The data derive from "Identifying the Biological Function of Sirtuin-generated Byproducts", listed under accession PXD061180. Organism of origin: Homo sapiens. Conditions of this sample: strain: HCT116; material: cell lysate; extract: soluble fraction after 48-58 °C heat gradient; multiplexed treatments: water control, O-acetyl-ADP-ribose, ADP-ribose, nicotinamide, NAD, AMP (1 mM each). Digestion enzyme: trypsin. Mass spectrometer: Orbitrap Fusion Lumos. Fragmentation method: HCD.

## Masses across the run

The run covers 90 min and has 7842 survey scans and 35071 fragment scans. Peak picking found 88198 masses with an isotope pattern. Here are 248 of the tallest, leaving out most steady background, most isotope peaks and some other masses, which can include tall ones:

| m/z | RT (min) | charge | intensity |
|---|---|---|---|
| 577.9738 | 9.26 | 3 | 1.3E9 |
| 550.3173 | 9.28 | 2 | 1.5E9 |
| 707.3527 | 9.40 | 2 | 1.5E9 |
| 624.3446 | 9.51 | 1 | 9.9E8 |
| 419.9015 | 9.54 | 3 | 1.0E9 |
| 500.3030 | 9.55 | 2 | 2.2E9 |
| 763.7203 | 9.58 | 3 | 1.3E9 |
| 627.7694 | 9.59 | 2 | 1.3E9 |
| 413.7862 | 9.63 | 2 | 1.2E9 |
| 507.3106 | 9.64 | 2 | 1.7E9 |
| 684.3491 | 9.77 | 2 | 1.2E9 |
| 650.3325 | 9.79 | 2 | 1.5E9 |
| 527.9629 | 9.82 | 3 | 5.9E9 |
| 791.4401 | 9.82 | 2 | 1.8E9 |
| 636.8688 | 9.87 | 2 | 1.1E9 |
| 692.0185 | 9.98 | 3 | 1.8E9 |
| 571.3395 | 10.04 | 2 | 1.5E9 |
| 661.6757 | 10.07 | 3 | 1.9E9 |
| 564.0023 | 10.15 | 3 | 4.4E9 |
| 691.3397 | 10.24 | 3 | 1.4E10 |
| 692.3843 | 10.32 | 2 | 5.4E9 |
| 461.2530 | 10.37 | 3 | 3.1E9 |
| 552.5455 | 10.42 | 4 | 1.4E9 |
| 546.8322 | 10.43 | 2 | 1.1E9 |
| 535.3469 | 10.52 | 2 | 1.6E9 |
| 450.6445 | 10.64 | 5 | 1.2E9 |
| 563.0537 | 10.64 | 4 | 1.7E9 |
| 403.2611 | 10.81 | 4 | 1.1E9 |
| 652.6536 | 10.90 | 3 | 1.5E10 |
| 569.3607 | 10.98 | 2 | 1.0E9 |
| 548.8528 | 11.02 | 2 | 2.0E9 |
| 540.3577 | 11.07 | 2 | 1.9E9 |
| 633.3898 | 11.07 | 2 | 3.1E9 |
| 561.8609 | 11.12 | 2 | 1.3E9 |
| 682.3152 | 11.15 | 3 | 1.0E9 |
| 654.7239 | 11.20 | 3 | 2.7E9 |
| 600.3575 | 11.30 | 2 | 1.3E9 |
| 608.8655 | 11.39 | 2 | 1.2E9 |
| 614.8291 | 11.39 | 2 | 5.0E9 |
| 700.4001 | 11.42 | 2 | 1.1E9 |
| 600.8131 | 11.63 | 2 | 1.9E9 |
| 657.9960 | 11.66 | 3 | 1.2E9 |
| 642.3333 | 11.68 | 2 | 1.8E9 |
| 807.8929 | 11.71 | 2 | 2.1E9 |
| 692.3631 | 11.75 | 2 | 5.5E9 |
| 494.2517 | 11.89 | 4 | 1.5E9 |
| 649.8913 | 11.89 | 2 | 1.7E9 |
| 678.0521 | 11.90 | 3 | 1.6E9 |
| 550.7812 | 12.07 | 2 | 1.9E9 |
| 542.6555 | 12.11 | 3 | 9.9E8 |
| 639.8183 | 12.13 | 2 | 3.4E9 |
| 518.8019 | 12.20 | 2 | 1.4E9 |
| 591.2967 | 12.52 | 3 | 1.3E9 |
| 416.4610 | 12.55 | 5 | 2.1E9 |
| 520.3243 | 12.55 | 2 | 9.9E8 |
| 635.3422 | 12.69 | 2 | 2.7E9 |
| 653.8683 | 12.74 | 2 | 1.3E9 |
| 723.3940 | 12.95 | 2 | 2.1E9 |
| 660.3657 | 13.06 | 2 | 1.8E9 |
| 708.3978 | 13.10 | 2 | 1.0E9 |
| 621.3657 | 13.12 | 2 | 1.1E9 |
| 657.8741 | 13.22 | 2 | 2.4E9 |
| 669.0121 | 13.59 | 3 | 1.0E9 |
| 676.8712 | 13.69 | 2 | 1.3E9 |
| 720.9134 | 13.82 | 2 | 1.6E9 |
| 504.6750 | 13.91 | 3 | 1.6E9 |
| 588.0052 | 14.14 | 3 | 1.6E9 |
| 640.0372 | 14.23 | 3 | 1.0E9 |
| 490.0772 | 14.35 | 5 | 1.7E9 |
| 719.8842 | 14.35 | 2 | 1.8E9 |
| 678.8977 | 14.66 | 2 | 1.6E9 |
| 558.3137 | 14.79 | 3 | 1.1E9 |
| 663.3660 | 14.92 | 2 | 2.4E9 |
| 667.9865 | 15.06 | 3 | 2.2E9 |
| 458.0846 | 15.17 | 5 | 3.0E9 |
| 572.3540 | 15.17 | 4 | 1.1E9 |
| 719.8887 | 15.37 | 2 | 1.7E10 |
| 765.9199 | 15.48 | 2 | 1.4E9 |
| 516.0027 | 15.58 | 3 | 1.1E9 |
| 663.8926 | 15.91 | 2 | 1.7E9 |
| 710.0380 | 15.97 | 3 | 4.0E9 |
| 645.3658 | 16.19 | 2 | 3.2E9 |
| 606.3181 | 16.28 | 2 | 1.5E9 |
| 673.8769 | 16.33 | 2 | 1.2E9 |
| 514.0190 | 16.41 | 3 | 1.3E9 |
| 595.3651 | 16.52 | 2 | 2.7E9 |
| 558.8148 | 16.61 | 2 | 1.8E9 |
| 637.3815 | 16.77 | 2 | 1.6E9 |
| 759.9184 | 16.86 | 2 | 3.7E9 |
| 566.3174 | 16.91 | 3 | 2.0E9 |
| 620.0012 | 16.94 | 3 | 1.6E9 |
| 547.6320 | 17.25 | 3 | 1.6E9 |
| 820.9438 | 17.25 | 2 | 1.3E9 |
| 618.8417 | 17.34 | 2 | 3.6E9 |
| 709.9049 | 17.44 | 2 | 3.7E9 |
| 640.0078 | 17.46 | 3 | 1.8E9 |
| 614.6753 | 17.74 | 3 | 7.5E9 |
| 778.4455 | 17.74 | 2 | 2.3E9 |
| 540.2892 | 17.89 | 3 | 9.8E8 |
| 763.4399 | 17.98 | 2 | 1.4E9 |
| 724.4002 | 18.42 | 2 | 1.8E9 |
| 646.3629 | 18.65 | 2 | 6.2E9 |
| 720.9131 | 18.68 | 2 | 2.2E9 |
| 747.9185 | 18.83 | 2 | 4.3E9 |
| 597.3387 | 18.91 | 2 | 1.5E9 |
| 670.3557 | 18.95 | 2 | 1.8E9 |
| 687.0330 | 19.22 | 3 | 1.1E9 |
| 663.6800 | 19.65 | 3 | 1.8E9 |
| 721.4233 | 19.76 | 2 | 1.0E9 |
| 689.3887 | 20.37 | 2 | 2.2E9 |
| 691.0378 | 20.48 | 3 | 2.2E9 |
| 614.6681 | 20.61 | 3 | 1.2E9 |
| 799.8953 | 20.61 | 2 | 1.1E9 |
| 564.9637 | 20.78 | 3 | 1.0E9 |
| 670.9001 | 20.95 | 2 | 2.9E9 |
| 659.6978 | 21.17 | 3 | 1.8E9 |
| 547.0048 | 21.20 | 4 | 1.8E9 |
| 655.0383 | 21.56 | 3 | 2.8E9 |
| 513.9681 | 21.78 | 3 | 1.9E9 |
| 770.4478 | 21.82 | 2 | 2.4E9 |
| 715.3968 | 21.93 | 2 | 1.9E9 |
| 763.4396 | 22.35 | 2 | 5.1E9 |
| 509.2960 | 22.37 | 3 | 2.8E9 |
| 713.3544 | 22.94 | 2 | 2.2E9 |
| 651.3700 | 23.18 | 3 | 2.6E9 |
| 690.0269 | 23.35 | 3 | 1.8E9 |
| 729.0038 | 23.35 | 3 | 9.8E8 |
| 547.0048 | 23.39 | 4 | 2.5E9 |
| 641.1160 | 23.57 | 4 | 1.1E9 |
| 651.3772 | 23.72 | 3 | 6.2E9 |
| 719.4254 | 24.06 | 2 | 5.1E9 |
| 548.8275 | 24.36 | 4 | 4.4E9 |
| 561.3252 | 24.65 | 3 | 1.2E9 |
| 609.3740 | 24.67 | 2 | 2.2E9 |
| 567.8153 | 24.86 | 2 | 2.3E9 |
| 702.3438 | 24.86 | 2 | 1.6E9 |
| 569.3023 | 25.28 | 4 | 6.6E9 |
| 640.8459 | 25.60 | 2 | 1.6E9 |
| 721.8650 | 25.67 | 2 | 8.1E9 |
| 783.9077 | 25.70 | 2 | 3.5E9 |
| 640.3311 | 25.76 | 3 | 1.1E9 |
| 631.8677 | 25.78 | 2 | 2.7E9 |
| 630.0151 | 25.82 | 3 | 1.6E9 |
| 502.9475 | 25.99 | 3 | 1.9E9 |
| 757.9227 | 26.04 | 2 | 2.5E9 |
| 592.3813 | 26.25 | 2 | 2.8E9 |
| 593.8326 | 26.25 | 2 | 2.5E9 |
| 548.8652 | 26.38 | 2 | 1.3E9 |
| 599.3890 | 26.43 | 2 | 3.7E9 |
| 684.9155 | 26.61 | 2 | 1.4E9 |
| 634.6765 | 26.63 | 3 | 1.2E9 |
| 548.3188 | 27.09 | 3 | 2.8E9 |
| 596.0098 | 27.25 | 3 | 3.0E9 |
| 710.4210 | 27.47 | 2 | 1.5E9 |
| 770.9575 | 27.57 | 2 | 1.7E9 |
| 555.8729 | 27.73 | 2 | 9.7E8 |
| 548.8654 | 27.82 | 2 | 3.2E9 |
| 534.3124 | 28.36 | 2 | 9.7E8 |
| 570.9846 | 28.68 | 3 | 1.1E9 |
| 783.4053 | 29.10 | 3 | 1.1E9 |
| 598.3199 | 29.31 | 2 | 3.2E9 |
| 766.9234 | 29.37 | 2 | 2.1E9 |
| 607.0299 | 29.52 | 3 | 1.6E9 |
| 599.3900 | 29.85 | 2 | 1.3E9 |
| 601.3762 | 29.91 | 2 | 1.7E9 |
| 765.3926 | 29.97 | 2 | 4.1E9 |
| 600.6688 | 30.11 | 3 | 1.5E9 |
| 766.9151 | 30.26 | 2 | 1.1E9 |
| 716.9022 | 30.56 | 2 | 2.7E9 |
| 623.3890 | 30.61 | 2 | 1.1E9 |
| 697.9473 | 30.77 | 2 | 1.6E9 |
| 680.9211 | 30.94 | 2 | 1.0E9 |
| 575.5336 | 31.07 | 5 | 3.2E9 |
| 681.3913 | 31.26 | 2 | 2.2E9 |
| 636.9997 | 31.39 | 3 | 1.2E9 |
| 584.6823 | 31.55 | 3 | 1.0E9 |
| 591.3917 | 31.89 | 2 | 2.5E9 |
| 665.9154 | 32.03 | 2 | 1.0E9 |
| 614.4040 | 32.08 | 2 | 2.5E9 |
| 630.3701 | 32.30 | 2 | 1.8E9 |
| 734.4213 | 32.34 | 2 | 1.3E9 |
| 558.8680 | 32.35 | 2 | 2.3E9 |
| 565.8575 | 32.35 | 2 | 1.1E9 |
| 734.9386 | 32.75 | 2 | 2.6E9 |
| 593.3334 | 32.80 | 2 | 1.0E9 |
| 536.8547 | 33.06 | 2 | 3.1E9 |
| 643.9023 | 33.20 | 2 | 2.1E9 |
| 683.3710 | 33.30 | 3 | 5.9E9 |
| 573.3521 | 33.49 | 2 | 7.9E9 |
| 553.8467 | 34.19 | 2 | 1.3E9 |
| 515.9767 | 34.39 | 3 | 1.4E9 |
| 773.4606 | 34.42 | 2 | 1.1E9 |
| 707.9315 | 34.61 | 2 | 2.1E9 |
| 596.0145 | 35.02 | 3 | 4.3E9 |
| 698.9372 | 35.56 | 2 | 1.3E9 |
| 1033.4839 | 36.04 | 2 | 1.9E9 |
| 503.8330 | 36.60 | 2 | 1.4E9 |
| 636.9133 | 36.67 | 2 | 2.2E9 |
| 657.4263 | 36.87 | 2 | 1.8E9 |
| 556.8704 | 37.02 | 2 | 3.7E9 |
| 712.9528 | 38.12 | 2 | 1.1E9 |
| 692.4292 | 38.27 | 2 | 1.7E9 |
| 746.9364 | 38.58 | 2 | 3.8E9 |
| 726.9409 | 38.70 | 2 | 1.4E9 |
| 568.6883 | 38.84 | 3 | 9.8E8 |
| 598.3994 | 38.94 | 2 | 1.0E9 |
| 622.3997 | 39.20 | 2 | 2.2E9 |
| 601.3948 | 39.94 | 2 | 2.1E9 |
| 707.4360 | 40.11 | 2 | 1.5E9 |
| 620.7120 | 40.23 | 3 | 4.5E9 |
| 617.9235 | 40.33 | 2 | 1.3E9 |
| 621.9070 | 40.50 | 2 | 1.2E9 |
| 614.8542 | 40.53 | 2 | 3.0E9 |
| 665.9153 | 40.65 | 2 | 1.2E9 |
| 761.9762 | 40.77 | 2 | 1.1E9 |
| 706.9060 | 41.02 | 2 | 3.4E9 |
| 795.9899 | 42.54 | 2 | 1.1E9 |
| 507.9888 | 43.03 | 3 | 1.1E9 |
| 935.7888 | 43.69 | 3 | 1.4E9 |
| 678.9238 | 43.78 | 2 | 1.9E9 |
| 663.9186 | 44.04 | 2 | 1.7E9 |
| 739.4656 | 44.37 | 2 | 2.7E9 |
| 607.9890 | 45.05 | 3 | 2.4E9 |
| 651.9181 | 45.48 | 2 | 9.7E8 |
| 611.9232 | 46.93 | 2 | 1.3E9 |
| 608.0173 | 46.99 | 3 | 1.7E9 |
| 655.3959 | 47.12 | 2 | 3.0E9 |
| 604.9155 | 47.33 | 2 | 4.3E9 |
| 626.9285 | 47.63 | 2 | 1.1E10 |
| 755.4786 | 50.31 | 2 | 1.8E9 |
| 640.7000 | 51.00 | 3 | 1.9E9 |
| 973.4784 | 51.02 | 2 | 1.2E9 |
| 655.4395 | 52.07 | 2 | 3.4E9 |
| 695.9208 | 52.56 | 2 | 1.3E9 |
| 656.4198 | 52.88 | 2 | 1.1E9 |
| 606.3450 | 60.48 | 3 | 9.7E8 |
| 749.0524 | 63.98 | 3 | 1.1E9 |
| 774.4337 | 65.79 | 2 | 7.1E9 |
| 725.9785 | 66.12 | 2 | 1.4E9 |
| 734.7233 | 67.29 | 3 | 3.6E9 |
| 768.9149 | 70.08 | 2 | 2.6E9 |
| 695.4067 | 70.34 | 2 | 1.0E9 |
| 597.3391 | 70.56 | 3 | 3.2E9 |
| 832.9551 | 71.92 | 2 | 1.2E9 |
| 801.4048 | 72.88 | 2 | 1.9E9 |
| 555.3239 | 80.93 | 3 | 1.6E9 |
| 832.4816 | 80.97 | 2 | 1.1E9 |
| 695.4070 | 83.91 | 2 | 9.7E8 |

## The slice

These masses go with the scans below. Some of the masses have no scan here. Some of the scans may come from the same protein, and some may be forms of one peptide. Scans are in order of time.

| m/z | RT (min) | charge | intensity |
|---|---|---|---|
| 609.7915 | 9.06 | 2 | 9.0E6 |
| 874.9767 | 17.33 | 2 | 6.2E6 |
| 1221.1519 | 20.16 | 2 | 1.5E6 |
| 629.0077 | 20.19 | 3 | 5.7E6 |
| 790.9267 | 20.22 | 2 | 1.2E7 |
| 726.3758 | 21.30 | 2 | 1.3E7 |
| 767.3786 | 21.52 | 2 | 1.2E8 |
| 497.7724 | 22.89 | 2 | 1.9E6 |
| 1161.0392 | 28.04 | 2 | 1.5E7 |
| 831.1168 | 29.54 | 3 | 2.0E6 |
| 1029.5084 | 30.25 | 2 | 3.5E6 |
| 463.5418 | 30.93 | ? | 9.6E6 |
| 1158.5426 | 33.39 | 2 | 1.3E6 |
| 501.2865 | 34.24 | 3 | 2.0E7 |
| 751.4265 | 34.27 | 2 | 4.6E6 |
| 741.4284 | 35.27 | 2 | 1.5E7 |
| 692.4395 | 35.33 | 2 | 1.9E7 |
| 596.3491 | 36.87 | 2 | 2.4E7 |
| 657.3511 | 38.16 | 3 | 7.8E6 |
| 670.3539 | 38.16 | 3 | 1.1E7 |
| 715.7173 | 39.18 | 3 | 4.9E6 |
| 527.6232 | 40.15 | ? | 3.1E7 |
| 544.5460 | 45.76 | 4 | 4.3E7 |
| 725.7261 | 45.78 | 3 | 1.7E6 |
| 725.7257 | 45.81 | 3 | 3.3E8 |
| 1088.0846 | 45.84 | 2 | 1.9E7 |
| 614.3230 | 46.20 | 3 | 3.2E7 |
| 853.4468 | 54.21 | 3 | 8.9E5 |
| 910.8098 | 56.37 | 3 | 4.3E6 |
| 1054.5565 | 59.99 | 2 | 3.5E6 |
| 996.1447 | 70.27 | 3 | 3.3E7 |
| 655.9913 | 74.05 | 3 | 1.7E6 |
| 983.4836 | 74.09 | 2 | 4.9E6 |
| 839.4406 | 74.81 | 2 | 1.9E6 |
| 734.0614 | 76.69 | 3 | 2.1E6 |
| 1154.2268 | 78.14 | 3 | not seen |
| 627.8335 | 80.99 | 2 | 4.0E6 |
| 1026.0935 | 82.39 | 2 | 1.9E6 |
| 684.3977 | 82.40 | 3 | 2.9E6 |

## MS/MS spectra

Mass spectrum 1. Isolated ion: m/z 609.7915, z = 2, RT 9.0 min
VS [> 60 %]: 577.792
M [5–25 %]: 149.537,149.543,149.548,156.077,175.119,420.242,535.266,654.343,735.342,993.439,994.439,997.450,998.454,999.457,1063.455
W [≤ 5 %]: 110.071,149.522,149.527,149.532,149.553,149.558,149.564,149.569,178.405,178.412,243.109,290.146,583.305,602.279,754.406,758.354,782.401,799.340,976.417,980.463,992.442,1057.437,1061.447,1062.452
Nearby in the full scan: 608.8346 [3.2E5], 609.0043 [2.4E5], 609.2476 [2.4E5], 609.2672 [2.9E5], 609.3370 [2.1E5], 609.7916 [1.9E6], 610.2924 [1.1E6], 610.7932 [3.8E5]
Fragment ions:
y1 +R: 175.119
y2 +D: 290.146
y6: 799.340
b1 +[TMTpro]-D: 420.242
b2 +Y: 583.305
b3 +A: 654.343
b4 +Q: 782.401
y6-CH4SO: 735.342
b6-CH4SO: 980.463
a4: 754.406
prec-CH4SO^2: 577.792
Top hit: [TMTpro]-DYAQM[Oxidation]DR (0.90)

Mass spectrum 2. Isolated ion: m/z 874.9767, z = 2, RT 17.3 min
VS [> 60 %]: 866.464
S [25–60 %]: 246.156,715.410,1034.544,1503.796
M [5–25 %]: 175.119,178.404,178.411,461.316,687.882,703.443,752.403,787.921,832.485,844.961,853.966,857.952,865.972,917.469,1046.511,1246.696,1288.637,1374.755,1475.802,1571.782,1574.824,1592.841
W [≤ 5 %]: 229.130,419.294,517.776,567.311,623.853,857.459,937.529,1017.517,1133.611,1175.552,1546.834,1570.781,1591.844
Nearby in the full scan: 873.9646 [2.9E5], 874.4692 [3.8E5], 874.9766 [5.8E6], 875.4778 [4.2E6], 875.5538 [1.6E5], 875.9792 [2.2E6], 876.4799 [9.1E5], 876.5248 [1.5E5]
Fragment ions:
y1 +R: 175.119
y2 +A: 246.156
y6: 715.410
y8 +SD: 917.469
y9 +E: 1046.511
y10 +E: 1175.552
y11 +L: 1288.637
b1 +[TMTpro]-R: 461.316
b3 +LE: 703.443
b4 +E: 832.485
b6 +SD: 1034.544
b6^2: 517.776
b7 +V: 1133.611
b7^2: 567.311
b8 +L: 1246.696
b8^2: 623.853
b9 +Q: 1374.755
b9^2: 687.882
b10 +E: 1503.796
b10^2: 752.403
b11 +A: 1574.824
b11^2: 787.921
y2-NH3: 229.130
b6-NH3: 1017.517
a10: 1475.802
a11: 1546.834
prec-H2O^2: 865.972
prec-NH3^2: 866.464
Top hit: [TMTpro]-RLEESDVLQEAR (0.99)

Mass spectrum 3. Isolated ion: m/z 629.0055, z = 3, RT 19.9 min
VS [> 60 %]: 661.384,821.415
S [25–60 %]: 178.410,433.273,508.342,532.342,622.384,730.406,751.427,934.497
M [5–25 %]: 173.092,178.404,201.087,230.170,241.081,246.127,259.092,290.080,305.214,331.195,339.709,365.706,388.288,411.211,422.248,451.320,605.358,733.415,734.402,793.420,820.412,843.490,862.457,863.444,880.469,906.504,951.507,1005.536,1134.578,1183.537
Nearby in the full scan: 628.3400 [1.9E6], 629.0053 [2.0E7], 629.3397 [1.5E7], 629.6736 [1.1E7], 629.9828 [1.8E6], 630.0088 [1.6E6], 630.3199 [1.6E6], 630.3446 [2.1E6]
Fragment ions:
y1 +K[TMTpro]: 451.320
y2 +G: 508.342
y3 +N: 622.384
y4 +E: 751.427
y5 +E: 880.469
y6 +A: 951.507
b1 +[TMTpro]-Q: 433.273
b2 +V: 532.342
b3 +E: 661.384
b4 +C[Carbamidomethyl]: 821.415
b5 +L: 934.497
b6 +A: 1005.536
b7 +E: 1134.578
y3-NH3: 605.358
y4-H2O: 733.415
y4-NH3: 734.402
y5-H2O: 862.457
y5-NH3: 863.444
a4: 793.420
a5: 906.504
int. AE-CO: 173.092
int. AE: 201.087
int. EE-H2O: 241.081
int. EE: 259.092
int. EC[Carbamidomethyl]: 290.080
cleaved tag: 305.214
Top hit: [TMTpro]-QVEC[Carbamidomethyl]LAEENGK[TMTpro] (0.99)

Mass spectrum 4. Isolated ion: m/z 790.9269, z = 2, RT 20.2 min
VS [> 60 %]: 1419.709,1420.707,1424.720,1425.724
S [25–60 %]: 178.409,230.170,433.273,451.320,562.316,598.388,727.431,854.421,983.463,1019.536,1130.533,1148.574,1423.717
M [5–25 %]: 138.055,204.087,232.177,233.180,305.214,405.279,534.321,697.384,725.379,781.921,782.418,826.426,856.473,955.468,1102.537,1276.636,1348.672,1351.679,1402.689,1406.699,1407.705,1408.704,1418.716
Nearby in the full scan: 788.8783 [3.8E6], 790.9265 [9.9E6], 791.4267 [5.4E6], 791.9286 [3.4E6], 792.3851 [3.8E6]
Fragment ions:
y1 +K[TMTpro]: 451.320
y2 +F: 598.388
y3 +E: 727.431
y4 +E: 856.473
y5 +Y: 1019.536
y6 +E: 1148.574
b1 +[TMTpro]-Q: 433.273
b2 +E: 562.316
b3 +Y: 725.379
b4 +E: 854.421
b5 +E: 983.463
b6 +F: 1130.533
a1: 405.279
a2: 534.321
a3: 697.384
a4: 826.426
a5: 955.468
a6: 1102.537
prec-H2O^2: 781.921
prec-NH3^2: 782.418
cleaved tag: 305.214
Top hit: [TMTpro]-QEYEEFK[TMTpro] (0.99)

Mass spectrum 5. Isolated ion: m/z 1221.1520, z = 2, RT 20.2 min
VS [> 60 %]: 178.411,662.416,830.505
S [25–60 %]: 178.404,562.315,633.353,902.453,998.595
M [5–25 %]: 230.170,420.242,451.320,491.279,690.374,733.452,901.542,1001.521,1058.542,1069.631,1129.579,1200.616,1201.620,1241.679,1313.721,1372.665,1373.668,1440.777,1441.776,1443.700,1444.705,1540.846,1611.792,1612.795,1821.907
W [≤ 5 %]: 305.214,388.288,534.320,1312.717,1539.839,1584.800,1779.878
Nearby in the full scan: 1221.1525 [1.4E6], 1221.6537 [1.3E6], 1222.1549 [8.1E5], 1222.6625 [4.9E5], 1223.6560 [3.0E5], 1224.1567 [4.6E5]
Fragment ions:
y1 +K[TMTpro]: 451.320
y3 +PN: 662.416
y4 +A: 733.452
y5 +P: 830.505
y6 +A: 901.542
y7 +P: 998.595
y8 +A: 1069.631
y10 +GD: 1241.679
y11 +A: 1312.717
y13 +GA: 1440.777
y14 +V: 1539.839
b1 +[TMTpro]-D: 420.242
b2 +A: 491.279
b3 +A: 562.315
b4 +A: 633.353
b5 +G: 690.374
b7 +PD: 902.453
b8 +V: 1001.521
b9 +G: 1058.542
b10 +A: 1129.579
b11 +A: 1200.616
b13 +GD: 1372.665
b14 +A: 1443.700
b16 +PA: 1611.792
b18 +PA: 1779.878
a3: 534.320
cleaved tag: 305.214
b11 13C: 1201.620
y11 13C: 1313.721
b13 13C: 1373.668
y13 13C: 1441.776
b14 13C: 1444.705
y14 13C: 1540.846
b16 13C: 1612.795
Top hit: [TMTpro]-DAAAGPDVGAAGDAPAPAPNK[TMTpro] (0.99)

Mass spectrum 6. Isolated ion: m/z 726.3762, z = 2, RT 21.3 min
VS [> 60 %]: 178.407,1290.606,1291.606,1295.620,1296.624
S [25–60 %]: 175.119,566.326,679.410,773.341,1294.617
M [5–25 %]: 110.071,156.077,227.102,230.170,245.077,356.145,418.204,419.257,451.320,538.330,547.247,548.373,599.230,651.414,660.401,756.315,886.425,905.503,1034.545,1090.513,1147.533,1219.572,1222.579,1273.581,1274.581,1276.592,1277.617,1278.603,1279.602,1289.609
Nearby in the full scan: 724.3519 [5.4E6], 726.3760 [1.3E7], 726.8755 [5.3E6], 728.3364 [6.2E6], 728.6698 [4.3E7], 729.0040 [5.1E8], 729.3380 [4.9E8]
Fragment ions:
y1 +R: 175.119
y3 +QD: 418.204
y4 +E: 547.247
y6 +PE: 773.341
y7 +L: 886.425
y9 +GF: 1090.513
b2 +[TMTpro]-GG: 419.257
b3 +F: 566.326
b4 +L: 679.410
b6 +PE: 905.503
b7 +E: 1034.545
y6-NH3: 756.315
a3: 538.330
a4: 651.414
int. PEE: 356.145
int. PEEQD: 599.230
Top hit: [TMTpro]-GGFLPEEQDR (0.99)

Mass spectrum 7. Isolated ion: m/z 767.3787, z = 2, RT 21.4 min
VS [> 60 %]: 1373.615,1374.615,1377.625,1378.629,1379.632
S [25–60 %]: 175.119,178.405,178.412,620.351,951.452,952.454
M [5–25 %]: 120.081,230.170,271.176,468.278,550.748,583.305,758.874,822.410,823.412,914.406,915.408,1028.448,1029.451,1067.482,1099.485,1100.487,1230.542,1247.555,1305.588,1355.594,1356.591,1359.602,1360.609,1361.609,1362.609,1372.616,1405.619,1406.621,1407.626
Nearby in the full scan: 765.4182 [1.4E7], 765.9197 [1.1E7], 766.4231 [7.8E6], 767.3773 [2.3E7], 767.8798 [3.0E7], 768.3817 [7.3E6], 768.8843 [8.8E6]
Fragment ions:
y1 +R: 175.119
y5: 620.351
y7 +SD: 822.410
y8 +E: 951.452
b1 +[TMTpro]-Y: 468.278
b2 +D: 583.305
b5 +ESD: 914.406
b6 +N: 1028.448
b7 +A: 1099.485
y2-NH3: 271.176
imm(F): 120.081
Top hit: [TMTpro]-YDESDNAFIR (0.99)

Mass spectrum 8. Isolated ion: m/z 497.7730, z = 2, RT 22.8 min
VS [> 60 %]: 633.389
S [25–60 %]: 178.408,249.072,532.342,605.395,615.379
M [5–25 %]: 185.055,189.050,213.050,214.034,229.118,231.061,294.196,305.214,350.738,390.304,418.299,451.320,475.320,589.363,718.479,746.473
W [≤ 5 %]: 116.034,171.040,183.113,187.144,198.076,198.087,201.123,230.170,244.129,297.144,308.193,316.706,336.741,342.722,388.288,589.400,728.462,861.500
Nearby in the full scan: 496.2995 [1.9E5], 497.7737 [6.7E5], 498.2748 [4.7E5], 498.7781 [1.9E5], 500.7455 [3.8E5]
Fragment ions:
y2 +DD: 249.072
b1 +[TMTpro]-L: 418.299
b2 +G: 475.320
b3 +G: 532.342
b4 +T: 633.389
b5 +I: 746.473
b6 +D: 861.500
y1-H2O: 116.034
y2-H2O: 231.061
b4-H2O: 615.379
b5-H2O: 728.462
a1: 390.304
a4: 605.395
a5: 718.479
int. ID-CO: 201.123
int. ID: 229.118
cleaved tag: 305.214
Top hit: [TMTpro]-LGGTIDD (0.99)

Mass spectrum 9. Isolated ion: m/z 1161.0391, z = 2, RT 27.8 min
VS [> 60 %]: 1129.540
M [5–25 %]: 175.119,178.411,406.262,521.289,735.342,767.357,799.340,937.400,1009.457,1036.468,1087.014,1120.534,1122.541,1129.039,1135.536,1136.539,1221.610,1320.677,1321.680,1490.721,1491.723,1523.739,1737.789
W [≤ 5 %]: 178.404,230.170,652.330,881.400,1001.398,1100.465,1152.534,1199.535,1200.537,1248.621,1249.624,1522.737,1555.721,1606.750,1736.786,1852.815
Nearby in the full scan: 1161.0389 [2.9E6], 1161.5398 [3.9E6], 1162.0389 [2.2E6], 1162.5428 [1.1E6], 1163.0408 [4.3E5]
Compared with scan 1, the neutral mass is about 1102.50 Da heavier. Recurring here: scan 1's y1 and y6. Shifted by that mass: scan 1's b1 to 1522.737 (b11 here).
Fragment ions:
y1 +R: 175.119
y6: 799.340
y8 +SD: 1001.398
y9 +V: 1100.465
y10 +V: 1199.535
b1 +[TMTpro]-T: 406.262
b2 +D: 521.289
b3 +M: 652.330
b4 +D: 767.357
b5 +N: 881.400
b6 +Q: 1009.457
b7 +I: 1122.541
b8 +V: 1221.610
b9 +V: 1320.677
b11 +SD: 1522.737
y6-CH4SO: 735.342
y8-CH4SO: 937.400
y9-CH4SO: 1036.468
y10-CH4SO: 1135.536
y11-CH4SO: 1248.621
y13-CH4SO: 1490.721
y15-CH4SO: 1736.786
prec-CH4SO^2: 1129.039
prec-NH3^2: 1152.534
y10-CH4SO 13C: 1136.539
y10 13C: 1200.537
y11-CH4SO 13C: 1249.624
b9 13C: 1321.680
y13-CH4SO 13C: 1491.723
b11 13C: 1523.739
y15-CH4SO 13C: 1737.789
Top hit: [TMTpro]-TDMDNQIVVSDYAQM[Oxidation]DR (0.99)

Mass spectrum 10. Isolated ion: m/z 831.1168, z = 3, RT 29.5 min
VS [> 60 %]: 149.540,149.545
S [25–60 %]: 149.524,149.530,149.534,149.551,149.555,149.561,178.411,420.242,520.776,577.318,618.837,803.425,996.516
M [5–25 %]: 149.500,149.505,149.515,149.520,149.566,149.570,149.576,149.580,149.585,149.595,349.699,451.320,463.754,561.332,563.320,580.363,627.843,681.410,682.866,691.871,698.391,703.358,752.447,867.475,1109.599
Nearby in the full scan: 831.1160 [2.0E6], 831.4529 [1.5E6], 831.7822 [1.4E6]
Fragment ions:
y1 +K[TMTpro]: 451.320
y2 +E: 580.363
y3 +T: 681.410
y4 +A: 752.447
y5 +D: 867.475
y6 +E: 996.516
y7 +I: 1109.599
b2 +[TMTpro]-QQ: 561.332
b3 +H: 698.391
b3^2: 349.699
b5^2 +ID: 463.754
b6^2 +N: 520.776
b7^2 +I: 577.318
b8^2 +T: 627.843
b9^2 +Q: 691.871
b8-H2O^2: 618.837
b9-H2O^2: 682.866
Top hit: [TMTpro]-QQHIDNITQIEDATEK[TMTpro] (0.99)

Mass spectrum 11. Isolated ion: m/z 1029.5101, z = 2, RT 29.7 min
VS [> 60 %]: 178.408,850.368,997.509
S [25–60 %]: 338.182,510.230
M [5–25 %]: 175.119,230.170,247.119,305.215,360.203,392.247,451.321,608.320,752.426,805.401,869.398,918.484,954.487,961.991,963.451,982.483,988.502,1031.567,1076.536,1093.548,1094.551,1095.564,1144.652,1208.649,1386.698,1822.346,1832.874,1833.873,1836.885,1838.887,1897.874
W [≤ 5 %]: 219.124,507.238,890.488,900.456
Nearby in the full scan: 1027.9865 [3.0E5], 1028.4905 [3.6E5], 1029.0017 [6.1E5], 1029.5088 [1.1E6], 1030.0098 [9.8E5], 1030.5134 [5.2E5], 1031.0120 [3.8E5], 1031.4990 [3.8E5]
Fragment ions:
y1 +R: 175.119
y2 +Y: 338.182
y4 +GD: 510.230
y7 +PQD: 850.368
y8 +I: 963.451
y9 +L: 1076.536
b1 +[TMTpro]-S: 392.247
b3 +SE: 608.320
b5 +M[Oxidation]N: 869.398
b6 +I: 982.483
b7 +L: 1095.564
b8 +I: 1208.649
y12-CH4SO: 1386.698
b5-CH4SO: 805.401
b6-CH4SO: 918.484
b7-CH4SO: 1031.567
b8-CH4SO: 1144.652
a6: 954.487
prec-CH4SO^2: 997.509
cleaved tag: 305.215
Top hit: [TMTpro]-SSEM[Oxidation]NILIPQDGDYR (0.99)

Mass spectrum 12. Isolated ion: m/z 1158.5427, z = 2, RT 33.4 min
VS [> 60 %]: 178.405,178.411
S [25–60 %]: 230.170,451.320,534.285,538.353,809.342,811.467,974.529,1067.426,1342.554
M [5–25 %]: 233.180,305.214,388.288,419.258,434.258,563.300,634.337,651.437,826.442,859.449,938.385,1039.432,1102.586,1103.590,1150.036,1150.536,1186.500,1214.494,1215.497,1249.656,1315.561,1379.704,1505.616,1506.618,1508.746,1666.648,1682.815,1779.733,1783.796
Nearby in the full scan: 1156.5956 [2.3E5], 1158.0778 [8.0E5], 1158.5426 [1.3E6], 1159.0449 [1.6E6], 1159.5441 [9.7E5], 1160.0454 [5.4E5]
Fragment ions:
y1 +K[TMTpro]: 451.320
y2 +S: 538.353
y3 +L: 651.437
y4 +C[Carbamidomethyl]: 811.467
y5 +Y: 974.529
y6 +Q: 1102.586
y7 +F: 1249.656
b1 +[TMTpro]-N: 419.258
b2 +D: 534.285
b4 +C[Carbamidomethyl]D: 809.342
b5 +E: 938.385
b6 +E: 1067.426
b7 +F: 1214.494
b8 +Q: 1342.554
b9 +Y: 1505.616
a6: 1039.432
a7: 1186.500
prec-NH3^2: 1150.036
cleaved tag: 305.214
y6 13C: 1103.590
prec-NH3^2 13C: 1150.536
b7 13C: 1215.497
Top hit: [TMTpro]-NDC[Carbamidomethyl]DEEFQYC[Carbamidomethyl]LSK[TMTpro] (0.99)

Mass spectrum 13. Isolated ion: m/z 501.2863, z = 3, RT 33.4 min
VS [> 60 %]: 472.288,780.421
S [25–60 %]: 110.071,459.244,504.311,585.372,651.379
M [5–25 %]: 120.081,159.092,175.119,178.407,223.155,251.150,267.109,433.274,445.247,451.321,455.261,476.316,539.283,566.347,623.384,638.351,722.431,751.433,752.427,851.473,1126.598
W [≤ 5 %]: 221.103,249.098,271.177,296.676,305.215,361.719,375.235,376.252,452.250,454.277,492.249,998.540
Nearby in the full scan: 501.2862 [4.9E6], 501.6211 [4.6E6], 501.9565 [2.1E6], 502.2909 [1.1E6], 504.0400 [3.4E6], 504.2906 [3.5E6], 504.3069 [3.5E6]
Fragment ions:
y1 +R: 175.119
y3 +SL: 375.235
y4 +P: 472.288
y5 +L: 585.372
y6 +H: 722.431
y6^2: 361.719
y7 +E: 851.473
y8 +F: 998.540
y10 +GA: 1126.598
b1 +[TMTpro]-A: 376.252
b2 +G: 433.274
b3 +A: 504.311
b4 +F: 651.379
b5 +E: 780.421
b6^2 +H: 459.244
y2-NH3: 271.177
y4-H2O: 454.277
y4-NH3: 455.261
a3: 476.316
a4: 623.384
a5: 752.427
int. HL-CO: 223.155
int. EH-H2O: 249.098
int. HL: 251.150
int. EH: 267.109
imm(H): 110.071
imm(F): 120.081
cleaved tag: 305.215
Top hit: [TMTpro]-AGAFEHLPSLR (0.99)

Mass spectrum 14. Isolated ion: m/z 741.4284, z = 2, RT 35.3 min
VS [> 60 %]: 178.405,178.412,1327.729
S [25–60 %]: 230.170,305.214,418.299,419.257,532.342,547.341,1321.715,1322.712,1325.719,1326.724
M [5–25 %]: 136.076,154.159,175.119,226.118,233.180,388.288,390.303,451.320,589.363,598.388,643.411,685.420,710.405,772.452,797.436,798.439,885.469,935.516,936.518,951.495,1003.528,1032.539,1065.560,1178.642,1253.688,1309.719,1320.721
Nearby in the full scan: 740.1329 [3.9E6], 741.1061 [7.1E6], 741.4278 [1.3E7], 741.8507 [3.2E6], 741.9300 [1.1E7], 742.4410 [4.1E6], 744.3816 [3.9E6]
Fragment ions:
y1 +K[TMTpro]: 451.320
y2 +F: 598.388
y3 +S: 685.420
y4 +S: 772.452
y5 +Y: 935.516
b1 +[TMTpro]-L: 418.299
b2 +E: 547.341
b3 +Y: 710.405
b4 +S: 797.436
a1: 390.303
imm(Y): 136.076
cleaved tag: 305.214
Top hit: [TMTpro]-LEYSSFK[TMTpro] (0.99)

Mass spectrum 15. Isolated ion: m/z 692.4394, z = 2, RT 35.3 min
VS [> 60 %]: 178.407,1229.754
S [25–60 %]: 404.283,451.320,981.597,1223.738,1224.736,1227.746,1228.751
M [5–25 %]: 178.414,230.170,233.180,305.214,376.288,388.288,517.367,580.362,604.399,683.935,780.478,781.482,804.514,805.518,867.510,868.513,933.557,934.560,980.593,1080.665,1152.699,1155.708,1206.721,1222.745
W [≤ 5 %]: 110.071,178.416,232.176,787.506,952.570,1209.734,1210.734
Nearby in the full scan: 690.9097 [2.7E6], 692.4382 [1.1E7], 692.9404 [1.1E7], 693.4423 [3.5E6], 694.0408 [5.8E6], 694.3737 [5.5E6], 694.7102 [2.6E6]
Fragment ions:
y1 +K[TMTpro]: 451.320
y2 +E: 580.362
y4 +SL: 780.478
y5 +S: 867.510
y6 +I: 980.593
b1 +[TMTpro]-V: 404.283
b2 +I: 517.367
b3 +S: 604.399
b5 +SL: 804.514
b6 +E: 933.557
a1: 376.288
cleaved tag: 305.214
Top hit: [TMTpro]-VISSLEK[TMTpro] (0.95)

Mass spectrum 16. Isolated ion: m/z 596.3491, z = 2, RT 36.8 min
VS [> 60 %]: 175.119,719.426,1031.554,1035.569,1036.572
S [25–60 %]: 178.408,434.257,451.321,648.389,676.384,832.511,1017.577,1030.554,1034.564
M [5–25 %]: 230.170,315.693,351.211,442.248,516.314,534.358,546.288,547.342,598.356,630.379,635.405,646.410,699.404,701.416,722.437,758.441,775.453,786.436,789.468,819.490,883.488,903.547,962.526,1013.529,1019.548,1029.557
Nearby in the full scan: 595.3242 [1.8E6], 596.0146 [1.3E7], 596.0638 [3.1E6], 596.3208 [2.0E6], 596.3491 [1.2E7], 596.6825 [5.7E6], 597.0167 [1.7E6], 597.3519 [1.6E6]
Fragment ions:
y1 +R: 175.119
y4 +VLE: 516.314
y6 +IE: 758.441
b1 +[TMTpro]-E: 434.257
b2 +I: 547.342
b3 +E: 676.384
b4 +V: 775.453
b6 +LE: 1017.577
a3: 648.389
Top hit: [TMTpro]-EIEVLER (0.45); alternatively [TMTpro]-ELELLDR (0.10)
Different peptides fit this precursor.
Further peaks fit a co-eluting peptide: [TMTpro]-EITALAPSTM[Oxidation]K[TMTpro], charge 3, m/z 596.01; its peaks: y1 451.321, y2 598.356, y3 699.404, b4 719.426, y4 786.436, b5 832.511, y5 883.488, b6 903.547

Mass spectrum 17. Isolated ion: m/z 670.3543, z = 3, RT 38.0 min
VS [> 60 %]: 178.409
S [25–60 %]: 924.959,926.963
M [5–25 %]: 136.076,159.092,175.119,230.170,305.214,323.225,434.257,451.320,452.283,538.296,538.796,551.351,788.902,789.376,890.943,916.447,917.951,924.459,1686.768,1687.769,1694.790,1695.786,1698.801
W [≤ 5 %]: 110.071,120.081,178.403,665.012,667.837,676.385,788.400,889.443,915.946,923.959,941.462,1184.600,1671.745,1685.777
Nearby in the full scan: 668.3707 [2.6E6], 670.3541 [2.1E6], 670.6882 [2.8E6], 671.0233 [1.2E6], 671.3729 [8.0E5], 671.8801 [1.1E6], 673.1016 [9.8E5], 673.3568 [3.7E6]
Fragment ions: -
Top hit: none found

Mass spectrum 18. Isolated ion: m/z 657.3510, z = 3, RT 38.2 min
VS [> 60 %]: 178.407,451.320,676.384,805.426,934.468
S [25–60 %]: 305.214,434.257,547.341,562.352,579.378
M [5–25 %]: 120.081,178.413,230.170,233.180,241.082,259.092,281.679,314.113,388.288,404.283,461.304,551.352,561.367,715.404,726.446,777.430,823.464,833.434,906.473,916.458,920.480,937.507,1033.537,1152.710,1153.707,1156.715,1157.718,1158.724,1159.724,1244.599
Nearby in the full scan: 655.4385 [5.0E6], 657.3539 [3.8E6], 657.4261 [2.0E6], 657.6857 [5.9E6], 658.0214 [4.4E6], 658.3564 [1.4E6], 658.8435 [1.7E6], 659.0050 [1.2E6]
Fragment ions:
y1 +K[TMTpro]: 451.320
y2 +Q: 579.378
y3 +F: 726.446
y4 +N[Ammonia-loss]: 823.464
y5 +N: 937.507
b1 +[TMTpro]-E: 434.257
b2 +L: 547.341
b3 +E: 676.384
b4 +E: 805.426
b5 +E: 934.468
b6 +V: 1033.537
b8 +NN[Ammonia-loss]: 1244.599
y2-H2O: 561.367
y2-NH3: 562.352
y2-NH3^2: 281.679
y5-NH3: 920.480
b5-H2O: 916.458
a4: 777.430
a5: 906.473
int. EE-H2O: 241.082
int. EE: 259.092
imm(F): 120.081
cleaved tag: 305.214
Top hit: [TMTpro]-ELEEEVNN[Ammonia-loss]FQK[TMTpro] (0.50); alternatively [TMTpro]-ELEEEVN[Ammonia-loss]NFQK[TMTpro] (0.25)
The site of the modification is ambiguous.

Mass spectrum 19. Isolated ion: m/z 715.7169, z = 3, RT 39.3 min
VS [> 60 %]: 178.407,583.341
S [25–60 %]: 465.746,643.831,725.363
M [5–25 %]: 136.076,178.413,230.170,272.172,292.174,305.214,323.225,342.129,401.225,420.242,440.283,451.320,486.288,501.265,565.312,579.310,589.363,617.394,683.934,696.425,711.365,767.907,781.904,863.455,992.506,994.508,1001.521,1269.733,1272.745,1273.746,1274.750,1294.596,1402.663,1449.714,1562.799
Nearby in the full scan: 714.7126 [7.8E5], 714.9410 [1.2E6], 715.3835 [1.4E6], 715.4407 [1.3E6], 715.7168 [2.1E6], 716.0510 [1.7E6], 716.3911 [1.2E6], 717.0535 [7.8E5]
Fragment ions: -
Top hit: unassigned

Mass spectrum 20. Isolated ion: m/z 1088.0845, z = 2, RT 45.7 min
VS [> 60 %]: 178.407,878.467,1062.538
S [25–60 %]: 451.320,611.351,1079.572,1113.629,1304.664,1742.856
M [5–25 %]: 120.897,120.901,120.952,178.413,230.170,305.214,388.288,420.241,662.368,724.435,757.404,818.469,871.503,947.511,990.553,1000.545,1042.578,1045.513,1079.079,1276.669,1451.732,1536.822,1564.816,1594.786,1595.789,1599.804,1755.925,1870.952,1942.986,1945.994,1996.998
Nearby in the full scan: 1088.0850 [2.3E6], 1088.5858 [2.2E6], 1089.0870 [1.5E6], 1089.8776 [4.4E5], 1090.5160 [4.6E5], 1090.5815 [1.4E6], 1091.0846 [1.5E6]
Fragment ions:
y1 +K[TMTpro]: 451.320
y2 +C[Carbamidomethyl]: 611.351
y3 +I: 724.435
y4 +F: 871.503
y5 +E: 1000.545
y6 +I: 1113.629
y9^2 +RED: 757.404
y11 +IE: 1755.925
y11^2: 878.467
b1 +[TMTpro]-D: 420.241
b3 +IE: 662.368
b4 +R: 818.469
b5 +E: 947.511
b6 +D: 1062.538
b8 +IE: 1304.664
b9 +F: 1451.732
b10 +I: 1564.816
b6-NH3: 1045.513
a8: 1276.669
a10: 1536.822
prec-H2O^2: 1079.079
prec-NH3^2: 1079.572
cleaved tag: 305.214
Top hit: [TMTpro]-DIEREDIEFIC[Carbamidomethyl]K[TMTpro] (0.99)

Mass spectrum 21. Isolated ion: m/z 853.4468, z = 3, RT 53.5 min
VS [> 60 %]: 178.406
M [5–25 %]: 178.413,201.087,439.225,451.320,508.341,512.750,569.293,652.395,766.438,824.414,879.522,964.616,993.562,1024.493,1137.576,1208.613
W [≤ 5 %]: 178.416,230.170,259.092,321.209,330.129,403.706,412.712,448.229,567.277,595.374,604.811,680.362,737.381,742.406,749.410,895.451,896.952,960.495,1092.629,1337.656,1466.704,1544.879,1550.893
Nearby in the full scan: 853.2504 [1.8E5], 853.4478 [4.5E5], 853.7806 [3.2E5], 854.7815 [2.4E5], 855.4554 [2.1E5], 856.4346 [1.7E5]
Fragment ions:
y1 +K[TMTpro]: 451.320
y2 +G: 508.341
y3 +S: 595.374
y4 +G: 652.395
y5 +N: 766.438
y6 +L: 879.522
y7 +N: 993.562
y8 +V: 1092.629
b2 +[TMTpro]-DM[Oxidation]: 567.277
b3 +L: 680.362
b4 +G: 737.381
b5 +S: 824.414
b6 +A: 895.451
b7 +E: 1024.493
b8 +L: 1137.576
b9 +A: 1208.613
b10 +E: 1337.656
b11 +E: 1466.704
y5-NH3: 749.410
b7-CH4SO: 960.495
int. AEE: 330.129
Top hit: [TMTpro]-DM[Oxidation]LGSAELAEEVNLNGSGK[TMTpro] (0.99)

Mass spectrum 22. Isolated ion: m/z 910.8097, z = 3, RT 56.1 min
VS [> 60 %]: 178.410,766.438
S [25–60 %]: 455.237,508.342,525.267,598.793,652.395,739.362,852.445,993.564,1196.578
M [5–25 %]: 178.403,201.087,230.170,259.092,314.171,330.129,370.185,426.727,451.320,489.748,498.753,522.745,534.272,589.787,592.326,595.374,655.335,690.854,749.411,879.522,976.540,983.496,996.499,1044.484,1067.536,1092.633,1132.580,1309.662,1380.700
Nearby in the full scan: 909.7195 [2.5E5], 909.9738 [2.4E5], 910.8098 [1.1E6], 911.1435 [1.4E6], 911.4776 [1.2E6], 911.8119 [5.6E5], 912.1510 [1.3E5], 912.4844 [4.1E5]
Compared with scan 21, this peptide measures about 172.09 Da heavier. Recurring here: scan 21's y1, y2, y3, y4, y5, y6, y7 and y8. Moved by the same mass: scan 21's b2 to 739.362 (b4 here), b3 to 852.445 (b5 here), b5 to 996.499 (b7 here), b6 to 1067.536 (b8 here), b7 to 1196.578 (b9 here).
Fragment ions:
y1 +K[TMTpro]: 451.320
y2 +G: 508.342
y3 +S: 595.374
y4 +G: 652.395
y5 +N: 766.438
y6 +L: 879.522
y7 +N: 993.564
y8 +V: 1092.633
b3 +[TMTpro]-TAD: 592.326
b4 +M[Oxidation]: 739.362
b5 +L: 852.445
b7 +GS: 996.499
b8 +A: 1067.536
b9 +E: 1196.578
b10 +L: 1309.662
b11 +A: 1380.700
y5-NH3: 749.411
y7-NH3: 976.540
b9-CH4SO: 1132.580
int. AE: 201.087
int. EE: 259.092
int. AEL: 314.171
int. AEE: 330.129
Top hit: [TMTpro]-TADM[Oxidation]LGSAELAEEVNLNGSGK[TMTpro] (0.99)

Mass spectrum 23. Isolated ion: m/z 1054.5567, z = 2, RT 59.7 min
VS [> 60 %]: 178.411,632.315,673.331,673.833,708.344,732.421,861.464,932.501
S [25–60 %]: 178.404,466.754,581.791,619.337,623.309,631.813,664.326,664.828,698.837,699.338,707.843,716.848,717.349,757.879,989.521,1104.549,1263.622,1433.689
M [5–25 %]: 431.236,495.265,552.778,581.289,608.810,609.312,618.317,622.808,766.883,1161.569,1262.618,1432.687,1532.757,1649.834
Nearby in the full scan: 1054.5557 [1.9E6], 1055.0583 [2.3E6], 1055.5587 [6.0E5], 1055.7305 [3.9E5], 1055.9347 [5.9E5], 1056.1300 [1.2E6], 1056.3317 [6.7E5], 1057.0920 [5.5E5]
Fragment ions:
b3 +[TMTpro]-AQD: 619.337
b4 +I: 732.421
b5 +E: 861.464
b6 +A: 932.501
b7 +G: 989.521
b8 +D: 1104.549
b9 +G: 1161.569
b10 +T: 1262.618
b12-H2O: 1432.687
b10 13C: 1263.622
b12-H2O 13C: 1433.689
Top hit: [TMTpro]-AQDIEAGDGTTSVVIIAGS (0.90)

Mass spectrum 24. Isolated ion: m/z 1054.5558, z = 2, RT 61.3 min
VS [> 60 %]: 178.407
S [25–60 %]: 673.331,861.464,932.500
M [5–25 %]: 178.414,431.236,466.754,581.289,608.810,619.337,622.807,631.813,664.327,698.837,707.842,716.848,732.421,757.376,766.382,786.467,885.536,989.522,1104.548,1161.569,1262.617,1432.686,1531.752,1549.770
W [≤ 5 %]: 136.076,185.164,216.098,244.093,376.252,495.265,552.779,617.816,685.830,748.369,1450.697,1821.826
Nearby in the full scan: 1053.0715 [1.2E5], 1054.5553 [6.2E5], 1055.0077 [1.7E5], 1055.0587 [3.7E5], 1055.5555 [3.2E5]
The same precursor as scan 23, but 2 min later. Recurring here: that scan's b3, b4, b5, b6, b7, b8, b9 and b10.
Fragment ions:
b1 +[TMTpro]-A: 376.252
b3 +QD: 619.337
b4 +I: 732.421
b5 +E: 861.464
b6 +A: 932.500
b7 +G: 989.522
b8 +D: 1104.548
b9 +G: 1161.569
b10 +T: 1262.617
b12 +TS: 1450.697
b13 +V: 1549.770
y3-H2O: 216.098
b12-H2O: 1432.686
b13-H2O: 1531.752
int. AGD: 244.093
Top hit: [TMTpro]-AQDIEAGDGTTSVVIIAGS (0.99)

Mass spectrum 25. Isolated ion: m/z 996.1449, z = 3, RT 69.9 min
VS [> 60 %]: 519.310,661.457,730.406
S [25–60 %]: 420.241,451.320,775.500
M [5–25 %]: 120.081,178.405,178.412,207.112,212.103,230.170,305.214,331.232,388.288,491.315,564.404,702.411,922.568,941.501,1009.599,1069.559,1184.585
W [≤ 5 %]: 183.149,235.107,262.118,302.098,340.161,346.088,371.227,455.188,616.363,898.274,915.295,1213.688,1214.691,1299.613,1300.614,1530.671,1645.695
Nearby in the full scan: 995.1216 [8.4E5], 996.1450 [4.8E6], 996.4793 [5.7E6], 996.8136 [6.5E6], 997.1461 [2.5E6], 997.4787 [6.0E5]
Fragment ions:
y1 +K[TMTpro]: 451.320
y2 +L: 564.404
y3 +P: 661.457
y3^2: 331.232
y4 +N: 775.500
y5 +F: 922.568
y6 +S: 1009.599
y8 +GF: 1213.688
b1 +[TMTpro]-D: 420.241
b2 +V: 519.310
b3 +P: 616.363
b4 +N: 730.406
b6 +PN: 941.501
b7 +Q: 1069.559
b8 +D: 1184.585
b9 +D: 1299.613
a2: 491.315
a4: 702.411
int. FS-CO: 207.112
int. PN: 212.103
int. FS: 235.107
int. FN: 262.118
int. DEG: 302.098
int. PNQ: 340.161
int. DDD: 346.088
int. PNQD: 455.188
imm(F): 120.081
cleaved tag: 305.214
y8 13C: 1214.691
b9 13C: 1300.614
Top hit: [TMTpro]-DVPNPNQDDDDDEGFSFNPLK[TMTpro] (0.99)

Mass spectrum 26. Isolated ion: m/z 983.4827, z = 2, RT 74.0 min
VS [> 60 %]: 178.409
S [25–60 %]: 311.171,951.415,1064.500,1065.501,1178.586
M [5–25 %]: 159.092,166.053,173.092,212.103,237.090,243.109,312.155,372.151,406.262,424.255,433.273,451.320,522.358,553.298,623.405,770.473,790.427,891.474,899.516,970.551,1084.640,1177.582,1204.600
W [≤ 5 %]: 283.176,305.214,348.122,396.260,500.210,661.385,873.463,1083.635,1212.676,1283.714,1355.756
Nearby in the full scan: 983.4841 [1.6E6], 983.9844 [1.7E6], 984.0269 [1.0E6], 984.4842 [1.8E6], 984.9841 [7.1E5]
Fragment ions:
y1 +M[Oxidation]: 166.053
y2 +A: 237.090
b1 +[TMTpro]-Q: 433.273
b5: 951.415
b6 +I: 1064.500
b7 +I: 1177.582
y2-CH4SO: 173.092
y3-H2O: 348.122
int. PNV: 311.171
int. IPNV: 424.255
int. PNVLE: 553.298
cleaved tag: 305.214
b6 13C: 1065.501
Top hit: [TMTpro]-QC[Carbamidomethyl]ENDIIPNVLEAM[Oxidation] (0.85)

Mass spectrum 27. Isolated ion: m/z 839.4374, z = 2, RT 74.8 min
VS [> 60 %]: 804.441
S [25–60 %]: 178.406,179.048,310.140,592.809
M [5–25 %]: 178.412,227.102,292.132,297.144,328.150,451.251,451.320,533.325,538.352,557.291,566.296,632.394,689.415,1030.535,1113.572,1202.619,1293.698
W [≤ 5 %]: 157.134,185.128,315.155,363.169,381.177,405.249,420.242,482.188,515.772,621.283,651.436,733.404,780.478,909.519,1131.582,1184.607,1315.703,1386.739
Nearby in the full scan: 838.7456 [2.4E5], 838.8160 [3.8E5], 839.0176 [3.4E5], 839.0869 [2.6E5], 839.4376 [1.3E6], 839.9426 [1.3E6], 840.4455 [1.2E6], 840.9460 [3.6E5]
Fragment ions:
y1 +C[Carbamidomethyl]: 179.048
y2 +L: 292.132
y3 +A: 363.169
b1 +[TMTpro]-D: 420.242
b2 +I: 533.325
b3 +V: 632.394
b4 +G: 689.415
b5 +D: 804.441
b7 +PE: 1030.535
b8 +T: 1131.582
b9 +A: 1202.619
b10 +L: 1315.703
b11 +A: 1386.739
b8-H2O: 1113.572
b9-H2O: 1184.607
int. AL-CO: 157.134
int. AL: 185.128
int. PE: 227.102
int. PET-H2O: 310.140
int. PET: 328.150
Top hit: [TMTpro]-DIVGDPETALALC[Carbamidomethyl] (0.99)

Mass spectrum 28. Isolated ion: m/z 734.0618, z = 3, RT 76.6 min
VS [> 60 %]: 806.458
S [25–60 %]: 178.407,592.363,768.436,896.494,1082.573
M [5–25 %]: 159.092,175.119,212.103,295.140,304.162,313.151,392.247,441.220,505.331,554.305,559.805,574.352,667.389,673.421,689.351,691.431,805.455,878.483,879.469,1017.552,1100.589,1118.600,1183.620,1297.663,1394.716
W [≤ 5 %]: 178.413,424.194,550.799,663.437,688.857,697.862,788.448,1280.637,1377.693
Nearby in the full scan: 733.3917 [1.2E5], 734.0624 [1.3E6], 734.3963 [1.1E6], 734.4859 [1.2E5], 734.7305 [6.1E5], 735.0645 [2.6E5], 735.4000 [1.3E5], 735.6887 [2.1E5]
Fragment ions:
y1 +R: 175.119
y2 +E: 304.162
y3 +H: 441.220
y4 +L: 554.305
y5 +L: 667.389
y6 +T: 768.436
y7 +Q: 896.494
y8 +W: 1082.573
y9 +T: 1183.620
y10 +N: 1297.663
y11 +P: 1394.716
y11^2: 697.862
b1 +[TMTpro]-S: 392.247
b2 +L: 505.331
b3 +S: 592.363
b4 +V: 691.431
b5 +D: 806.458
b7 +PN: 1017.552
b8 +T: 1118.600
y3-NH3: 424.194
y7-H2O: 878.483
y7-NH3: 879.469
y10-NH3: 1280.637
y11-NH3: 1377.693
y11-H2O^2: 688.857
y11-NH3^2: 689.351
b3-H2O: 574.352
b4-H2O: 673.421
b5-H2O: 788.448
b8-H2O: 1100.589
a4: 663.437
int. PN: 212.103
int. PNT-H2O: 295.140
int. PNT: 313.151
imm(W): 159.092
Top hit: [TMTpro]-SLSVDPNTWQTLLHER (0.99)

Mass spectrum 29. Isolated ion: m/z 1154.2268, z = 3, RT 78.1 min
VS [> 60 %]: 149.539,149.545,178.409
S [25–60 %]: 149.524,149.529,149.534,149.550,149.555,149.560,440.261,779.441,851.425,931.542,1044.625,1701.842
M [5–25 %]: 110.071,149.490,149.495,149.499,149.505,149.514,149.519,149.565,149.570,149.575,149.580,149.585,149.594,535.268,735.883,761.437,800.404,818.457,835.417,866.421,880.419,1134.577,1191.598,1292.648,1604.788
Fragment ions:
y4: 440.261
y7 +PLE: 779.441
y10 +PEE: 1134.577
y11 +G: 1191.598
y12 +T: 1292.648
y15 +PSQ: 1604.788
y16 +P: 1701.842
y16^2: 851.425
b2 +[TMTpro]-DD: 535.268
b4 +LL: 761.437
b5 +G: 818.457
b6 +L: 931.542
b7 +L: 1044.625
b10^2 +HC[Carbamidomethyl]E: 735.883
b11^2 +E: 800.404
b12^2 +C[Carbamidomethyl]: 880.419
imm(H): 110.071
Top hit: [TMTpro]-DDLLGLLHC[Carbamidomethyl]EEC[Carbamidomethyl]PPSQTGPEEPLEPAPR (0.99)

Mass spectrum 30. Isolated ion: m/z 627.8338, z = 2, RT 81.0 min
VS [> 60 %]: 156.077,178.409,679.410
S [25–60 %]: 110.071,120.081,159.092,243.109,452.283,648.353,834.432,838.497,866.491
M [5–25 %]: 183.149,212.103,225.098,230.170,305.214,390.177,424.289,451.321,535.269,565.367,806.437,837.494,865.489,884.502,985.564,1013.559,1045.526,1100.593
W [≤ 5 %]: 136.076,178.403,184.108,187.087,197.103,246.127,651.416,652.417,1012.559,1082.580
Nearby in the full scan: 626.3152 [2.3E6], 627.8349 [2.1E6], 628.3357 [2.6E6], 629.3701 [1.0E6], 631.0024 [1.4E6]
Fragment ions:
y1 +H: 156.077
y2 +S: 243.109
y3 +F: 390.177
b1 +[TMTpro]-F: 452.283
b2 +I: 565.367
b3 +N: 679.410
b4 +W: 865.489
b5 +F: 1012.559
y2-H2O: 225.098
a1: 424.289
a3: 651.416
a4: 837.494
imm(H): 110.071
imm(F): 120.081
imm(W): 159.092
cleaved tag: 305.214
Top hit: [TMTpro]-FINWFSH (0.99)

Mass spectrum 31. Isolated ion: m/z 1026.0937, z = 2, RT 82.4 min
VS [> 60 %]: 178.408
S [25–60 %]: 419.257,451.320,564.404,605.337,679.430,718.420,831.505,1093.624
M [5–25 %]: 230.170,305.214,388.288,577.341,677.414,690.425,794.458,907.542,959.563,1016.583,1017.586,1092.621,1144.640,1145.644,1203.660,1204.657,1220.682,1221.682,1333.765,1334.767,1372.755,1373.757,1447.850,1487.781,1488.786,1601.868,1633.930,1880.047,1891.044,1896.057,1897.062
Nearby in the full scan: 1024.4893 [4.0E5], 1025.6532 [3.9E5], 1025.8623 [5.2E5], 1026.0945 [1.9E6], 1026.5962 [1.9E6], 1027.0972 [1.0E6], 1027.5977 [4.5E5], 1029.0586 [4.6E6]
Fragment ions:
y1 +K[TMTpro]: 451.320
y2 +I: 564.404
y3 +D: 679.430
y4 +D: 794.458
y5 +L: 907.542
y7 +GQ: 1092.621
y8 +Q: 1220.682
y9 +L: 1333.765
b1 +[TMTpro]-N: 419.257
b2 +W: 605.337
b3 +L: 718.420
b4 +L: 831.505
b5 +Q: 959.563
b6 +G: 1016.583
b7 +Q: 1144.640
b9 +LD: 1372.755
b10 +D: 1487.781
y8-NH3: 1203.660
a2: 577.341
a3: 690.425
prec-NH3^2: 1017.586
cleaved tag: 305.214
y7 13C: 1093.624
y8-NH3 13C: 1204.657
y8 13C: 1221.682
Top hit: [TMTpro]-NWLLQGQLDDIK[TMTpro] (0.99)

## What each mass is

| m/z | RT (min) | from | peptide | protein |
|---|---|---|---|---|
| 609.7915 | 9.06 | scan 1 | [TMTpro]-DYAQM[Oxidation]DR | CCT4 |
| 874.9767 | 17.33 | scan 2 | [TMTpro]-RLEESDVLQEAR | TIMM44 |
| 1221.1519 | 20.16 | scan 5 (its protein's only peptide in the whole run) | [TMTpro]-DAAAGPDVGAAGDAPAPAPNK[TMTpro] | DGAT1 (rests on one peptide) |
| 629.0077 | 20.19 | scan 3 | [TMTpro]-QVEC[Carbamidomethyl]LAEENGK[TMTpro] | KIF15 |
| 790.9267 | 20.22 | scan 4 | [TMTpro]-QEYEEFK[TMTpro] | KIF15 |
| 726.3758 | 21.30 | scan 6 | [TMTpro]-GGFLPEEQDR | KIF15 |
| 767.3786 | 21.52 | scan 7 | [TMTpro]-YDESDNAFIR | TIMM44 |
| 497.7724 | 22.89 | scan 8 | [TMTpro]-LGGTIDD | CCT4 |
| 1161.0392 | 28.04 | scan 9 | [TMTpro]-TDMDNQIVVSDYAQM[Oxidation]DR | CCT4 |
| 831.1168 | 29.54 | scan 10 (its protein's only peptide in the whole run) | [TMTpro]-QQHIDNITQIEDATEK[TMTpro] | TRIM14 (rests on one peptide) |
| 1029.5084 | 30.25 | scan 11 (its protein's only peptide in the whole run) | [TMTpro]-SSEM[Oxidation]NILIPQDGDYR | CAP2 (rests on one peptide) |
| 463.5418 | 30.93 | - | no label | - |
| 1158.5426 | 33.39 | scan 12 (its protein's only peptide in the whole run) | [TMTpro]-NDC[Carbamidomethyl]DEEFQYC[Carbamidomethyl]LSK[TMTpro] | PLA2G12A (rests on one peptide) |
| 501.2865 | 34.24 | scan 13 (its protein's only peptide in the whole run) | [TMTpro]-AGAFEHLPSLR | TPBG (rests on one peptide) |
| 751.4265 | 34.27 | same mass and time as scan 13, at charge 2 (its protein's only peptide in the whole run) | [TMTpro]-AGAFEHLPSLR | TPBG (rests on one peptide) |
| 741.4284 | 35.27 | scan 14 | [TMTpro]-LEYSSFK[TMTpro] | KIF15 |
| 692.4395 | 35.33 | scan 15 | [TMTpro]-VISSLEK[TMTpro] | KIF15 (or a close relative) |
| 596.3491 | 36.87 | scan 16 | [TMTpro]-EIEVLER (only a guess) | - |
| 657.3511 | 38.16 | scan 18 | [TMTpro]-ELEEEVNN[Ammonia-loss]FQK[TMTpro] (only a guess) | SEPTIN11, if the peptide is right |
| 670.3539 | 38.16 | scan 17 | no label | - |
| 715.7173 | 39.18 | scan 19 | no label | - |
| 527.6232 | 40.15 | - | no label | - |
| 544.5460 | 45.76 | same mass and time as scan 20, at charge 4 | [TMTpro]-DIEREDIEFIC[Carbamidomethyl]K[TMTpro] | CCT4 |
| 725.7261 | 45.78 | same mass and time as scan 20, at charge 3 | [TMTpro]-DIEREDIEFIC[Carbamidomethyl]K[TMTpro] | CCT4 |
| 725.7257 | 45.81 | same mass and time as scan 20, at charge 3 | [TMTpro]-DIEREDIEFIC[Carbamidomethyl]K[TMTpro] | CCT4 |
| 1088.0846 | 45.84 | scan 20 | [TMTpro]-DIEREDIEFIC[Carbamidomethyl]K[TMTpro] | CCT4 |
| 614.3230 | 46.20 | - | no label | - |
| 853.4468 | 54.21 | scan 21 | [TMTpro]-DM[Oxidation]LGSAELAEEVNLNGSGK[TMTpro] | CCT4 |
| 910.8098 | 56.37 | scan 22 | [TMTpro]-TADM[Oxidation]LGSAELAEEVNLNGSGK[TMTpro] | CCT4 |
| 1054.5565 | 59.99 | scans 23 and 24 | [TMTpro]-AQDIEAGDGTTSVVIIAGS | CCT4 |
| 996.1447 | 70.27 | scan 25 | [TMTpro]-DVPNPNQDDDDDEGFSFNPLK[TMTpro] | NCBP1 |
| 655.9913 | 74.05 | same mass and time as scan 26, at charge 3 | [TMTpro]-QC[Carbamidomethyl]ENDIIPNVLEAM[Oxidation] | TIMM44 |
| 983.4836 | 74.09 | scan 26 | [TMTpro]-QC[Carbamidomethyl]ENDIIPNVLEAM[Oxidation] | TIMM44 |
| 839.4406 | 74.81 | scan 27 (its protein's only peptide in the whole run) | [TMTpro]-DIVGDPETALALC[Carbamidomethyl] | COL6A2 (rests on one peptide) |
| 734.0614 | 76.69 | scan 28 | [TMTpro]-SLSVDPNTWQTLLHER | GSDMD |
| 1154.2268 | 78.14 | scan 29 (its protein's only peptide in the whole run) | [TMTpro]-DDLLGLLHC[Carbamidomethyl]EEC[Carbamidomethyl]PPSQTGPEEPLEPAPR | APBA3 (rests on one peptide) |
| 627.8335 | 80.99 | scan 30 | [TMTpro]-FINWFSH | NCBP1 |
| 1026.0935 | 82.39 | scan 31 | [TMTpro]-NWLLQGQLDDIK[TMTpro] | KIF15 |
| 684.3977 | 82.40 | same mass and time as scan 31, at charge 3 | [TMTpro]-NWLLQGQLDDIK[TMTpro] | KIF15 |

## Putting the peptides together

- Scans 1, 8, 9, 20, 21, 22, 23 and 24: 7 peptides of T-complex protein 1 subunit delta (CCT4, P50991). These scans cover residues 97-115, 214-220, 258-274, 327-338 and 352-372 of its 539 residues.
- Scans 2, 7 and 26: 3 peptides of Mitochondrial import inner membrane translocase subunit TIM44 (TIMM44, O43615). These scans cover residues 90-101, 265-274 and 318-331 of its 452 residues.
- Scans 3, 4, 6, 14, 15 and 31: 6 peptides of Kinesin-like protein KIF15 (KIF15, Q9NS87). These scans cover residues 479-488, 600-606, 819-825, 969-975, 1215-1226 and 1332-1342 of its 1388 residues. 1 of the peptides could also come from a close relative.
- Scans 25 and 30: 2 peptides of Nuclear cap-binding protein subunit 1 (NCBP1, Q09161). These scans cover residues 413-419 and 523-543 of its 790 residues.